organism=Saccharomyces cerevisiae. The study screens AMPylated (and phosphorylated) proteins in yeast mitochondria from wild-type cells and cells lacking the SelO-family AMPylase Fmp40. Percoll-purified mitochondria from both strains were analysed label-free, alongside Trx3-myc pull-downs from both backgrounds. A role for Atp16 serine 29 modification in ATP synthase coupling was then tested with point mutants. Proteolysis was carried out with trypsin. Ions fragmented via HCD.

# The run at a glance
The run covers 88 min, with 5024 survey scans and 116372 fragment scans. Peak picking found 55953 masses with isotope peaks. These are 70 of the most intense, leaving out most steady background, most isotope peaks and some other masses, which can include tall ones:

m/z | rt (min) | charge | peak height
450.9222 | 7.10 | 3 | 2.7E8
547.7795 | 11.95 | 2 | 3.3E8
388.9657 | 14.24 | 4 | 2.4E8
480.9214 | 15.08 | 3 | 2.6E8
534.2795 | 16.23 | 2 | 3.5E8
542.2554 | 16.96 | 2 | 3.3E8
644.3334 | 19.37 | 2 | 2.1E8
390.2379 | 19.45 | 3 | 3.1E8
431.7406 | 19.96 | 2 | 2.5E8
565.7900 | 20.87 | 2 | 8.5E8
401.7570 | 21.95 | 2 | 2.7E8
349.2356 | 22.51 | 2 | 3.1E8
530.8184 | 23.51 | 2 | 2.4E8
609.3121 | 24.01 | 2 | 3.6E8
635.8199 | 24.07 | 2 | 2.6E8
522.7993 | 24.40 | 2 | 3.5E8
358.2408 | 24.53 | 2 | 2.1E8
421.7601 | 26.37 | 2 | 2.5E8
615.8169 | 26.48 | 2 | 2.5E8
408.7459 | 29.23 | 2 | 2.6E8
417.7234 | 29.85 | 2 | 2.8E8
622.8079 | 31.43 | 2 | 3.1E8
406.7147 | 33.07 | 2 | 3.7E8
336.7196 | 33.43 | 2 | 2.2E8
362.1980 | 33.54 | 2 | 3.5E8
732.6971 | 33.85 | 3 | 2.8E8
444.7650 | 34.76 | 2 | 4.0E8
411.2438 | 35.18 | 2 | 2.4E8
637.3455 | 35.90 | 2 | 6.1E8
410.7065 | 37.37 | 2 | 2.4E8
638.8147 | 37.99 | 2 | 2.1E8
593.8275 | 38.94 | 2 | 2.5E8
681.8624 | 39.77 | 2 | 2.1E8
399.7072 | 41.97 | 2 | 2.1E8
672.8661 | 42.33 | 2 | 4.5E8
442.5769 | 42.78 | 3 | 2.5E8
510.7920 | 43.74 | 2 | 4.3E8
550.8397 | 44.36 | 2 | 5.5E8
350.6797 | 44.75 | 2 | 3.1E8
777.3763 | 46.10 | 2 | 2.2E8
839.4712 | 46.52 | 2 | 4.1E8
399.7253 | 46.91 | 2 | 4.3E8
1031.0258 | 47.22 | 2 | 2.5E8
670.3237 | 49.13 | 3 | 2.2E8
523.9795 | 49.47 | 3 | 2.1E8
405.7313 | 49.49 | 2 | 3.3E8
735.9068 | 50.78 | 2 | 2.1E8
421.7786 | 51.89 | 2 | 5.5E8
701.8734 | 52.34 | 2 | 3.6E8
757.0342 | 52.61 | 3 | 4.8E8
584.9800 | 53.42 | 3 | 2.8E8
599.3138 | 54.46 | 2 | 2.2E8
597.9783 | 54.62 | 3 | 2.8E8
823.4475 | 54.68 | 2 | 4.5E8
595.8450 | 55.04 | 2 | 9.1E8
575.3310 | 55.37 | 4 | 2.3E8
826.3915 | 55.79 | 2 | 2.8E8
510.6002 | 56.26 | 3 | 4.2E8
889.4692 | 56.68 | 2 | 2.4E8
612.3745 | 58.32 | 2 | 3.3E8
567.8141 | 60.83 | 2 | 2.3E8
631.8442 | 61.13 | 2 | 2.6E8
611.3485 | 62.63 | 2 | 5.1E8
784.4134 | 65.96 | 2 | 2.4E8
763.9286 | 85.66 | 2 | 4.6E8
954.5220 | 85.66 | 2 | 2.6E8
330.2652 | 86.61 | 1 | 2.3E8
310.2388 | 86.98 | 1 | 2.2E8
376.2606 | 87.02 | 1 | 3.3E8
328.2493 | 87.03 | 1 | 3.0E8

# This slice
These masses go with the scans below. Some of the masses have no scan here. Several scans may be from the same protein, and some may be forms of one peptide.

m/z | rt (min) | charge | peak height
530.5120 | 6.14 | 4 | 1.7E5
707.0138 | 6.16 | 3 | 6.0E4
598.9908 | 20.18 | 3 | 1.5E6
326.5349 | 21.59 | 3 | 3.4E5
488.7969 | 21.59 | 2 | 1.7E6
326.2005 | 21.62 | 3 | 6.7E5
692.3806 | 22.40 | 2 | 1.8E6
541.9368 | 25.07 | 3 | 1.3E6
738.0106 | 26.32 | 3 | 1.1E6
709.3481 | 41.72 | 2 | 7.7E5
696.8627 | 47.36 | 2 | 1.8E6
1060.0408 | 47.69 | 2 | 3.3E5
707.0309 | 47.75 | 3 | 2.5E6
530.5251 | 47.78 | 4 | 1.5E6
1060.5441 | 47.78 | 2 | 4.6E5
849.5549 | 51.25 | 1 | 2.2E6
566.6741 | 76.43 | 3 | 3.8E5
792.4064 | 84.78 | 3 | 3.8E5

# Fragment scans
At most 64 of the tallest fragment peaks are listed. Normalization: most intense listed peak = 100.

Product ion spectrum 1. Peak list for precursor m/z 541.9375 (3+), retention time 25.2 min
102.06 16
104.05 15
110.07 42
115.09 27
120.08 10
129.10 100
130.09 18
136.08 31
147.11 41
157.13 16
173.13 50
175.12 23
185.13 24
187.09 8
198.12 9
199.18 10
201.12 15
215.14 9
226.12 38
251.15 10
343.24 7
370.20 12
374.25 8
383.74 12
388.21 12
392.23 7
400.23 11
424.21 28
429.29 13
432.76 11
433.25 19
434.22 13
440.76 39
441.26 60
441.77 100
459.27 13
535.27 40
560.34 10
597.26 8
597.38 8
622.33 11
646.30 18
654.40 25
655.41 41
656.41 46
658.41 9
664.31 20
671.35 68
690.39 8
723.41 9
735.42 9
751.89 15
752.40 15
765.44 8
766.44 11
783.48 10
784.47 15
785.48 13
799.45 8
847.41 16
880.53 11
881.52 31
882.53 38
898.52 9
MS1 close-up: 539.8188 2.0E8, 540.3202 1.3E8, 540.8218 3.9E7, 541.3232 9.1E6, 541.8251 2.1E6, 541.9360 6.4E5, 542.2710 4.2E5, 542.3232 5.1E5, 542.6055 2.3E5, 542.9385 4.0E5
Identified fragments: 175.12 = y1 +R, 434.22 = y4 +GAM, 535.27 = y5 +T, 664.31 = y6 +E, 251.15 = b2 +HL, 388.21 = b3 +H, 847.41 = b8, 424.21 = b8^2, 646.30 = y6-18, 370.20 = b3-18, 102.06 = E immonium, 104.05 = M immonium, 110.07 = H immonium
Best match: HLHISSGDLETGAMR
Reliability: 99%
Alternative assignments: none
Protein: Glutamyl-tRNA(Gln) amidotransferase subunit B, mitochondrial (PET112, P33893)

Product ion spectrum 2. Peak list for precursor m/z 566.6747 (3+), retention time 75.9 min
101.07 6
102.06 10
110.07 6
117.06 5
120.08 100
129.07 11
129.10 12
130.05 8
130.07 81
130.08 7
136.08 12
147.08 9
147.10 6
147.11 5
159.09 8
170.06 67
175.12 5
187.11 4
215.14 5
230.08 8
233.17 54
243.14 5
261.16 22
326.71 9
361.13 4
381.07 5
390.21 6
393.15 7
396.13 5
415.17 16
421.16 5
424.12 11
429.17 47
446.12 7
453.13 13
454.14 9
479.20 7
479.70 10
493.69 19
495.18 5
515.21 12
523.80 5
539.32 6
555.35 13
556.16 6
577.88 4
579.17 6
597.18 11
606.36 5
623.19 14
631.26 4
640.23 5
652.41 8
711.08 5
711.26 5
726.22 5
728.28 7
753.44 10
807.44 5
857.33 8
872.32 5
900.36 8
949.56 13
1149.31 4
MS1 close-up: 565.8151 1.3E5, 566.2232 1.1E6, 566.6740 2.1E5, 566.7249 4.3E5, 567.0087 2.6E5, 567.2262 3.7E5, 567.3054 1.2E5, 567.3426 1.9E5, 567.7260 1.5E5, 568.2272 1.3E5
Identified fragments: 147.11 = y1 +K, 606.36 = y5, 753.44 = y6 +F, 949.56 = y8 +PV, 523.80 = y9^2 +P, 555.35 = b5, 652.41 = b6 +P, 326.71 = b6^2, 129.10 = y1-18, 101.07 = Q immonium, 102.06 = E immonium, 120.08 = F immonium
Best match: AKEILPPPVFAQFLK
Reliability: 90%
Alternative assignments: none
Protein: Glutamyl-tRNA(Gln) amidotransferase subunit B, mitochondrial (PET112, P33893)

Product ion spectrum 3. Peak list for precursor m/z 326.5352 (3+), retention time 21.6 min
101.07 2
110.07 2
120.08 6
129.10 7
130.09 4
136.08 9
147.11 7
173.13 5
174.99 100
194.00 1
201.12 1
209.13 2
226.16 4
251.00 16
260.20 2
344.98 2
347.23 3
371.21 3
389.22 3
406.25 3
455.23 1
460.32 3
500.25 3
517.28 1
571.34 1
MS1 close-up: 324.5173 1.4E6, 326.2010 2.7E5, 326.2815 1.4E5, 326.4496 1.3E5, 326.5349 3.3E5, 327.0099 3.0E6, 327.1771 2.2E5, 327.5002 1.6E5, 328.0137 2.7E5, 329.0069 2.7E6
Identified fragments: 147.11 = y1 +K, 260.20 = y2 +L, 347.23 = y3 +S, 460.32 = y4 +L, 226.16 = b2 +KP, 389.22 = b3 +Y, 517.28 = b4 +Q, 129.10 = y1-18, 130.09 = y1-17, 571.34 = y5-17, 209.13 = b2-17, 371.21 = b3-18, 500.25 = b4-17, 101.07 = Q immonium, 136.08 = Y immonium
Best match: KPYQLSLK as its M+1 isotope
Reliability: 99%
Alternative assignments: none
Protein: Glutamyl-tRNA(Gln) amidotransferase subunit B, mitochondrial (PET112, P33893)

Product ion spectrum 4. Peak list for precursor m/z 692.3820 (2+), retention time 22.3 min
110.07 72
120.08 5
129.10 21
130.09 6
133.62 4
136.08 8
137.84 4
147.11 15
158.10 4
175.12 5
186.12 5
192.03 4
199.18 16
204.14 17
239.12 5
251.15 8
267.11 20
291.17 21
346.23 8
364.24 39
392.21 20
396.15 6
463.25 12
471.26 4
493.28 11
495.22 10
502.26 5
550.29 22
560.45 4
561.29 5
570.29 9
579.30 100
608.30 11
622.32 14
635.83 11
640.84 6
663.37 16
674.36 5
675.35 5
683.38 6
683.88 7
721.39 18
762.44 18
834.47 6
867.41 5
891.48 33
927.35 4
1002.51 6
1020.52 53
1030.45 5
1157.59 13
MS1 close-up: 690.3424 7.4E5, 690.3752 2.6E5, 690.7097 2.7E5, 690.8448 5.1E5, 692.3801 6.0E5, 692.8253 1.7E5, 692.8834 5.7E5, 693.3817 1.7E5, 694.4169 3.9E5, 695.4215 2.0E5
Identified fragments: 147.11 = y1 +K, 204.14 = y2 +G, 291.17 = y3 +S, 392.21 = y4 +T, 463.25 = y5 +A, 550.29 = y6 +S, 663.37 = y7 +I, 762.44 = y8 +V, 891.48 = y9 +E, 1020.52 = y10 +E, 1157.59 = y11 +H, 579.30 = y11^2, 635.83 = y12^2 +L, 364.24 = b3 +LLH, 493.28 = b4 +E, 622.32 = b5 +E, 721.39 = b6 +V, 834.47 = b7 +I, 129.10 = y1-18, 130.09 = y1-17, 186.12 = y2-18, 1002.51 = y10-18, 502.26 = y10-17^2, 570.29 = y11-18^2, 346.23 = b3-18, 199.18 = a2, 683.38 = p-18^2, 683.88 = p-17^2, 239.12 = HE-28 internal, 251.15 = LH internal, 267.11 = HE internal, 396.15 = HEE internal, 495.22 = HEEV internal, 110.07 = H immonium
Best match: LLHEEVISATSGK
Reliability: 99%
Alternative assignments: none
Protein: Glutamyl-tRNA(Gln) amidotransferase subunit B, mitochondrial (PET112, P33893)

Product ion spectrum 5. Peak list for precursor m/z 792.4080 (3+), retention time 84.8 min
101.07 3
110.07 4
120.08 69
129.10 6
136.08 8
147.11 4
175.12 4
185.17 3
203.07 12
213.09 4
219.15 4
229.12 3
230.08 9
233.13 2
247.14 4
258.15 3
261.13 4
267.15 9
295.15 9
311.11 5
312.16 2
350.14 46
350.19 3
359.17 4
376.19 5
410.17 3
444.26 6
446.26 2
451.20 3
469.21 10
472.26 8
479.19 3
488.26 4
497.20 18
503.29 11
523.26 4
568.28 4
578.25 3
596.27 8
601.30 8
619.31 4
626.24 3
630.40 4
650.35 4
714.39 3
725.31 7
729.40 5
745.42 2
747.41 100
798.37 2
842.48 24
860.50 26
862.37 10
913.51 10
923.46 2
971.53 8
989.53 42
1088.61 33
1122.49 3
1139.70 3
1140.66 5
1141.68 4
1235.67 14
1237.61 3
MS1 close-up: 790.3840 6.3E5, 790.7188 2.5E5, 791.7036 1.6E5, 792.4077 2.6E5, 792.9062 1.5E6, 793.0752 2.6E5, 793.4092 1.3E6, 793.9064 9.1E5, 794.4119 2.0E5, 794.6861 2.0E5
Identified fragments: 175.12 = y1 +R, 630.40 = y6, 745.42 = y7 +D, 842.48 = y8 +P, 913.51 = y9 +A, 311.11 = b2 +YM(+15.99), 862.37 = b7, 1122.49 = b9 +PY, 798.37 = b7-64, 136.08 = Y immonium
Best match: YM(+15.99)PDPELPYINLAPDVISGVR
Reliability: 90%
Alternative assignments: none
Protein: Glutamyl-tRNA(Gln) amidotransferase subunit B, mitochondrial (PET112, P33893)
Probably co-isolated: SDFFVEIPFGGIEK (2+, m/z 792.91): 147.11 = y1, 203.07 = b2, 350.14 = b3, 446.26 = y4, 497.20 = b4, 503.29 = y5, 596.27 = b5, 650.35 = y6, 725.31 = b6, 747.41 = y7, 860.50 = y8, 989.53 = y9, 1088.61 = y10, 1235.67 = y11

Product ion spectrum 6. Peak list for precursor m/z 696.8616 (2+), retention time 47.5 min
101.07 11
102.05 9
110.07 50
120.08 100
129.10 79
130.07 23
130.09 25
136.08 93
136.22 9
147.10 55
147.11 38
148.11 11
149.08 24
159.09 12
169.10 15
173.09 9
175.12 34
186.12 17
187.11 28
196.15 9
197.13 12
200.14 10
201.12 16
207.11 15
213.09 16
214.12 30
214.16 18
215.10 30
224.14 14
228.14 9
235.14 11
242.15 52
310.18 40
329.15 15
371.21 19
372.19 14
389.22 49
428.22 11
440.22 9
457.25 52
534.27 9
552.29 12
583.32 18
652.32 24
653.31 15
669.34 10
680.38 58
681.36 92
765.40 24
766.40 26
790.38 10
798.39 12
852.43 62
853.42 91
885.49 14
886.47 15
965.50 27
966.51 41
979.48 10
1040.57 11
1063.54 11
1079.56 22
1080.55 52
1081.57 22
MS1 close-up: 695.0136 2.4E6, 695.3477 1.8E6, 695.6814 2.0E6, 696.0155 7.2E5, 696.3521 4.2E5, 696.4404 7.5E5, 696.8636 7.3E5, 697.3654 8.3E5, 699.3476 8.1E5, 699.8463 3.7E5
Identified fragments: 175.12 = y1 +R, 652.32 = y5, 765.40 = y6 +I, 852.43 = y7 +S, 965.50 = y8 +L, 1079.56 = y9 +N, 215.10 = b2 +VD, 428.22 = b4 +VN, 187.11 = a2, 102.05 = E immonium, 136.08 = Y immonium
Best match: VDVNLSINEYAR
Reliability: 99%
Alternative assignments: none
Protein: Glutamyl-tRNA(Gln) amidotransferase subunit B, mitochondrial (PET112, P33893)

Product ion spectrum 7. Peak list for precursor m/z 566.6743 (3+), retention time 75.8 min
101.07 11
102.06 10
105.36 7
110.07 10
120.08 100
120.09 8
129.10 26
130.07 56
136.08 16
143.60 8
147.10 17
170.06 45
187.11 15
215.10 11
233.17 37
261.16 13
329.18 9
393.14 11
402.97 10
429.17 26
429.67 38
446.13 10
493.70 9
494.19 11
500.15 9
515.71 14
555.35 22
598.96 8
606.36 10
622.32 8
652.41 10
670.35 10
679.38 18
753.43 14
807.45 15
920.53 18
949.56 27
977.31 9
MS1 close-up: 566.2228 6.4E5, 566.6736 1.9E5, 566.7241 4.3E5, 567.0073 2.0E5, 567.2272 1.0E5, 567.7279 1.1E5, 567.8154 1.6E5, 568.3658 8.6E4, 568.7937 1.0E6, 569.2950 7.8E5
The same precursor as scan 2 and at about the same time. The peaks in common include that scan's b5, b6, y5, y6 and y8.
Identified fragments: 606.36 = y5, 753.43 = y6 +F, 949.56 = y8 +PV, 329.18 = b3 +AKE, 555.35 = b5 +IL, 652.41 = b6 +P, 129.10 = y1-18, 101.07 = Q immonium, 102.06 = E immonium, 120.08 = F immonium
Best match: AKEILPPPVFAQFLK
Reliability: 90%
Alternative assignments: none
Protein: Glutamyl-tRNA(Gln) amidotransferase subunit B, mitochondrial (PET112, P33893)

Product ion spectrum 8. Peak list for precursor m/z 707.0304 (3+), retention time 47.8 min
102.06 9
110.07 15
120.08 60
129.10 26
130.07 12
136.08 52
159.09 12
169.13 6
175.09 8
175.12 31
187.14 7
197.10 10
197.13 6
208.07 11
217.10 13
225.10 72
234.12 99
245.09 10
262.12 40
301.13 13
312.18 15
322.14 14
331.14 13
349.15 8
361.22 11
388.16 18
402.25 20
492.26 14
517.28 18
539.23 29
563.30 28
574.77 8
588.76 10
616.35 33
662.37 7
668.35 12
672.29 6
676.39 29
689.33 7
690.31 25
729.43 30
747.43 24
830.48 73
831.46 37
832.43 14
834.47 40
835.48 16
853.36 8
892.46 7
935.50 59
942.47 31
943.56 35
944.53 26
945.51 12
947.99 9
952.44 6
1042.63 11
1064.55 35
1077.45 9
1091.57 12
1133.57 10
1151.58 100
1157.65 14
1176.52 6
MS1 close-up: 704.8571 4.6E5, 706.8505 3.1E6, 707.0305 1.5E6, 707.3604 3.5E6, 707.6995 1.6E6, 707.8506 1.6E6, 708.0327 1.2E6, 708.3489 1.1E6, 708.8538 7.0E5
Identified fragments: 175.12 = y1 +R, 402.25 = y3 +LN, 517.28 = y4 +D, 616.35 = y5 +V, 729.43 = y6 +L, 830.48 = y7 +T, 943.56 = y8 +I, 1042.63 = y9 +V, 1157.65 = y10 +D, 947.99 = y16^2, 225.10 = b2 +SH, 388.16 = b3 +Y, 1077.45 = b9, 539.23 = b9^2, 1176.52 = b10 +V, 588.76 = b10^2, 197.10 = a2, 102.06 = E immonium, 110.07 = H immonium, 136.08 = Y immonium
Best match: SHYTETDKDVITLVDLNR
Reliability: 99%
Alternative assignments: none
Protein: Glutamyl-tRNA(Gln) amidotransferase subunit B, mitochondrial (PET112, P33893)
Probably co-isolated: NFSETSALAMSVR (2+, m/z 706.85): 262.12 = b2, 349.15 = b3, 361.22 = y3, 492.26 = y4, 563.30 = y5, 676.39 = y6, 747.43 = y7, 935.50 = y9, 1064.55 = y10, 1151.58 = y11

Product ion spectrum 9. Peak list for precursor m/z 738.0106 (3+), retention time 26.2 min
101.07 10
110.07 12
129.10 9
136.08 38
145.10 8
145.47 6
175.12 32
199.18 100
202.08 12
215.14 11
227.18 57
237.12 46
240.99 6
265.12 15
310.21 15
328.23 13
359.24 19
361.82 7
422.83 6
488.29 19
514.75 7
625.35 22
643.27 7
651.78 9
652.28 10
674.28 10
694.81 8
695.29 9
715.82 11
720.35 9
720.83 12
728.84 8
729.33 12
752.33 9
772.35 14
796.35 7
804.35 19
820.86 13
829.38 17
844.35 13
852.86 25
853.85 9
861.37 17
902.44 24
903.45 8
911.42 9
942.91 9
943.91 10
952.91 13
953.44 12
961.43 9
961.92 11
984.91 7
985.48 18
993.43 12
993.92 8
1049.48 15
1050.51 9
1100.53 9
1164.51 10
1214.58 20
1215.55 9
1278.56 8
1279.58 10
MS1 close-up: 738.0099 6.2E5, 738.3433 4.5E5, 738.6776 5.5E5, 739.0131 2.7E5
Identified fragments: 175.12 = y1 +R, 359.24 = y3 +AL, 488.29 = y4 +E, 625.35 = y5 +H, 902.44 = y7 +YN, 1049.48 = y8 +M(+15.99), 1164.51 = y9 +D, 1278.56 = y10 +N, 804.35 = y13^2 +SNQ, 861.37 = y14^2 +N, 942.91 = y15^2 +Y, 993.43 = y16^2 +T, 227.18 = b2 +IL, 328.23 = b3 +T, 694.81 = y11-18^2, 695.29 = y11-17^2, 752.33 = y12-17^2, 772.35 = y13-64^2, 829.38 = y14-64^2, 852.86 = y14-17^2, 961.43 = y16-64^2, 984.91 = y16-17^2, 310.21 = b3-18, 199.18 = a2, 202.08 = NS internal, 215.14 = LT internal, 237.12 = TY-28 internal, 265.12 = TY internal, 101.07 = Q immonium, 110.07 = H immonium, 136.08 = Y immonium
Best match: ILTYNSNQNDM(+15.99)YNHEALR
Reliability: 99%
Alternative assignments: none
Protein: Glutamyl-tRNA(Gln) amidotransferase subunit B, mitochondrial (PET112, P33893)

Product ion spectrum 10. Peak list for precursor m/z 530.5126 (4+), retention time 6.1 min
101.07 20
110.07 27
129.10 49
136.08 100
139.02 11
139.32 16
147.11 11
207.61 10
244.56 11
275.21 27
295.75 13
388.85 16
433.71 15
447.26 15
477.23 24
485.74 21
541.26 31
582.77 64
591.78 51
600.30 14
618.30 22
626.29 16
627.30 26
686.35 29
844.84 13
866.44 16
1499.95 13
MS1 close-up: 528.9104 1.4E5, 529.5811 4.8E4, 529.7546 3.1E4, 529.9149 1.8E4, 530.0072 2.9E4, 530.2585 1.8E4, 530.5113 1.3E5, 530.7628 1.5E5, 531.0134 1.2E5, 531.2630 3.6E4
Identified fragments: 147.11 = y1 +K, 275.21 = y2 +K, 447.26 = y4 +GD, 866.44 = y7 +YQQ, 600.30 = b5, 433.71 = b7^2 +HE, 477.23 = b8^2 +S, 541.26 = b9^2 +Q, 591.78 = b10^2 +T, 627.30 = b11^2 +A, 129.10 = y1-18, 686.35 = y6-17, 582.77 = b10-18^2, 618.30 = b11-18^2, 101.07 = Q immonium, 110.07 = H immonium, 136.08 = Y immonium
Best match: RDQLSHESQTAYQQGDKK
Reliability: 99%
Alternative assignments: none
Protein: Endonuclease NBR9 (NBR9, Q08954)

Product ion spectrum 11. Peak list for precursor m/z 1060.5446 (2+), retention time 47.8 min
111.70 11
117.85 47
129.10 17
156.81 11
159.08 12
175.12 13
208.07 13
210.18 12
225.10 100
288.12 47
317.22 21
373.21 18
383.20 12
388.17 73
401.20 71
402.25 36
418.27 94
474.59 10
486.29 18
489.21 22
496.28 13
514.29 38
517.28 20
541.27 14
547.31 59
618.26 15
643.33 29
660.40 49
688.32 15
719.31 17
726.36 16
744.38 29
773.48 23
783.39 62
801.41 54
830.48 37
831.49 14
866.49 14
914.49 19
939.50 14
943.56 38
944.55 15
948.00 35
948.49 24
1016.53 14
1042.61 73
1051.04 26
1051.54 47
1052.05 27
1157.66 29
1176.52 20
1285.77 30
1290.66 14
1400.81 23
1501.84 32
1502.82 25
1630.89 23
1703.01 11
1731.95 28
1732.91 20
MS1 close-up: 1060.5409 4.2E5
Identified fragments: 175.12 = y1 +R, 402.25 = y3 +LN, 517.28 = y4 +D, 830.48 = y7 +TLV, 943.56 = y8 +I, 1157.66 = y10 +DV, 1285.77 = y11 +K, 1400.81 = y12 +D, 1501.84 = y13 +T, 1630.89 = y14 +E, 1731.95 = y15 +T, 948.00 = y16^2 +Y, 1016.53 = y17^2 +H, 225.10 = b2 +SH, 388.17 = b3 +Y, 489.21 = b4 +T, 618.26 = b5 +E, 719.31 = b6 +T, 1176.52 = b10, 939.50 = y16-17^2, 1051.04 = p-18^2, 1051.54 = p-17^2
Best match: SHYTETDKDVITLVDLNR as its M+1 isotope
Reliability: 99%
Alternative assignments: none
Protein: Glutamyl-tRNA(Gln) amidotransferase subunit B, mitochondrial (PET112, P33893)

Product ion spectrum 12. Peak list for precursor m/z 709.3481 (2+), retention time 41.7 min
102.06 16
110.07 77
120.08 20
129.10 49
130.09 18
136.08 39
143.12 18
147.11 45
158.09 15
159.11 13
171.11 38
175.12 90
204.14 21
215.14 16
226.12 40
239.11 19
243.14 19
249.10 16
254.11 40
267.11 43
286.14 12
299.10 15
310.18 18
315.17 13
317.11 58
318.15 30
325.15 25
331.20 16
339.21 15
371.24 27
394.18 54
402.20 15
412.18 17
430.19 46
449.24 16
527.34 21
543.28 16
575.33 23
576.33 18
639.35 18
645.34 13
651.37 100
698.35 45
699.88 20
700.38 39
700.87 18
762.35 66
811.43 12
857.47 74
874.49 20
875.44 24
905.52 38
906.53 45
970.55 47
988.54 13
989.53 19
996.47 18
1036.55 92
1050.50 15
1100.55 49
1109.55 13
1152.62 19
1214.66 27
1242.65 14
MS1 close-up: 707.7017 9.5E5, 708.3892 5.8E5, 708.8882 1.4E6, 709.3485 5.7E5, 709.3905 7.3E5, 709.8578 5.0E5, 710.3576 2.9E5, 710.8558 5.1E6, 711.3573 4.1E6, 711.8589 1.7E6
Identified fragments: 175.12 = y1 +R, 762.35 = y6, 875.44 = y7 +L, 1100.55 = y9 +PQ, 171.11 = b2 +GL, 318.15 = b3 +M(+15.99), 158.09 = y1-17, 371.24 = y3-64, 698.35 = y6-64, 811.43 = y7-64, 1036.55 = y9-64, 143.12 = a2
Best match: GLM(+15.99)PQLPDDIM(+15.99)R
Reliability: 90%
Alternative assignments: none
Protein: Glutamyl-tRNA(Gln) amidotransferase subunit B, mitochondrial (PET112, P33893)

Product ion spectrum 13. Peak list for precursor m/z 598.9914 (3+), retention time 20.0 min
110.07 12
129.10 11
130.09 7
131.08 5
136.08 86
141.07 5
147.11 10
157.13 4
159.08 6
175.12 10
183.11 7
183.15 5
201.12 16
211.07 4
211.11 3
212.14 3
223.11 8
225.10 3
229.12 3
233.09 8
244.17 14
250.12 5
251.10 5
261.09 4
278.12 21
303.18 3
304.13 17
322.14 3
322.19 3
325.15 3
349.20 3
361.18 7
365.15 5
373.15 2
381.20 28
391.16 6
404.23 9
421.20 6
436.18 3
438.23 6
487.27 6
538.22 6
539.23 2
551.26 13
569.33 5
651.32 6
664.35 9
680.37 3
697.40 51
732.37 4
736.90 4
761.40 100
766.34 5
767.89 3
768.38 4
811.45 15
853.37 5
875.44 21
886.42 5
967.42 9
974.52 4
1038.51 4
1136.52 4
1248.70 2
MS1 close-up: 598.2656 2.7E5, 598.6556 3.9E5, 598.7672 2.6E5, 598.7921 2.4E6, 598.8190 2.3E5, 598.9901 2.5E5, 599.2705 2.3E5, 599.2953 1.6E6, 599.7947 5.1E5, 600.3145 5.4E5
Identified fragments: 147.11 = y1 +K, 736.90 = y13^2, 322.19 = b3 +AIH, 732.37 = b13^2, 767.89 = b14^2 +A, 129.10 = y1-18, 130.09 = y1-17, 157.13 = a2, 110.07 = H immonium, 136.08 = Y immonium
Best match: AIHSHGAPFRPEYALK as its M+1 isotope
Reliability: 40%
Alternative assignments: something unlisted, 60%
Protein: Glutamyl-tRNA(Gln) amidotransferase subunit B, mitochondrial (PET112, P33893), if the peptide is right

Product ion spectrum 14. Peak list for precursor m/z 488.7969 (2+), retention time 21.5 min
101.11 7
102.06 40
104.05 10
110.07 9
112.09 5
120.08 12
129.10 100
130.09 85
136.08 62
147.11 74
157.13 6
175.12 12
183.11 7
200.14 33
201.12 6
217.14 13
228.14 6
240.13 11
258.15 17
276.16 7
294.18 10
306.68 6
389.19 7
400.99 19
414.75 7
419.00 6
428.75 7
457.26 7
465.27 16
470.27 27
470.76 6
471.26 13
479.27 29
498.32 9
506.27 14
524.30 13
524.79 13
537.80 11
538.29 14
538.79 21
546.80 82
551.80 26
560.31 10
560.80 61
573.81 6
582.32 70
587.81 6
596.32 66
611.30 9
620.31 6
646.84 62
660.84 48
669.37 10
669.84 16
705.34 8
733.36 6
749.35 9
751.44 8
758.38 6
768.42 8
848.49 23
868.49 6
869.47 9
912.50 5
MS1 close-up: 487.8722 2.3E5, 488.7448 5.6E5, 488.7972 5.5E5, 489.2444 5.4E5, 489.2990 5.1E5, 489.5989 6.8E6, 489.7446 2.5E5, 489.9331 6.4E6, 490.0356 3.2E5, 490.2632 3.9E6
Identified fragments: 147.11 = y1 +K, 751.44 = y6, 848.49 = y7 +P, 129.10 = y1-18, 130.09 = y1-17, 306.68 = b5-18^2, 101.11 = a1, 136.08 = Y immonium
Best match: KPYQLSLK
Reliability: 90%
Alternative assignments: none
Protein: Glutamyl-tRNA(Gln) amidotransferase subunit B, mitochondrial (PET112, P33893)

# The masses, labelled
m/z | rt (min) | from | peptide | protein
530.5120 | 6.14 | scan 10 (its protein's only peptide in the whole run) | RDQLSHESQTAYQQGDKK | NBR9 (rests on one peptide)
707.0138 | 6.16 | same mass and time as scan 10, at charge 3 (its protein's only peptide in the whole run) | RDQLSHESQTAYQQGDKK | NBR9 (rests on one peptide)
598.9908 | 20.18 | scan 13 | AIHSHGAPFRPEYALK as its M+1 isotope (only a guess) | PET112, if the peptide is right
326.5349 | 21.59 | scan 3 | KPYQLSLK as its M+1 isotope | PET112
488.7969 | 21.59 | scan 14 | KPYQLSLK | PET112
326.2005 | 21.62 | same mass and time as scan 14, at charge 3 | KPYQLSLK | PET112
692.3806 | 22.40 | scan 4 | LLHEEVISATSGK | PET112
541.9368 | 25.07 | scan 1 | HLHISSGDLETGAMR | PET112
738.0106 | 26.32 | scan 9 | ILTYNSNQNDM(+15.99)YNHEALR | PET112
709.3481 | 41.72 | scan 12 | GLM(+15.99)PQLPDDIM(+15.99)R | PET112
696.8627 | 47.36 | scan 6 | VDVNLSINEYAR | PET112
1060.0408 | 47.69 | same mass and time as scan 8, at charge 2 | SHYTETDKDVITLVDLNR | PET112
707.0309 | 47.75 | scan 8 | SHYTETDKDVITLVDLNR | PET112
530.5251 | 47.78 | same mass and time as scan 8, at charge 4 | SHYTETDKDVITLVDLNR | PET112
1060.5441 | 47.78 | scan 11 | SHYTETDKDVITLVDLNR as its M+1 isotope | PET112
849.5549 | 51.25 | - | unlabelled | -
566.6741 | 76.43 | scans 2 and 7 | AKEILPPPVFAQFLK | PET112
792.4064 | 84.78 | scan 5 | YM(+15.99)PDPELPYINLAPDVISGVR | PET112

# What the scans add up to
- Scans 1, 2, 3, 4, 5, 6, 7, 8, 9, 11, 12 and 14: 9 peptides of Glutamyl-tRNA(Gln) amidotransferase subunit B, mitochondrial (PET112, P33893). These scans cover residues 162-179, 212-238, 300-332, 337-344, 348-365 and 410-437 of its 541 residues. Scan 13 may belong here too.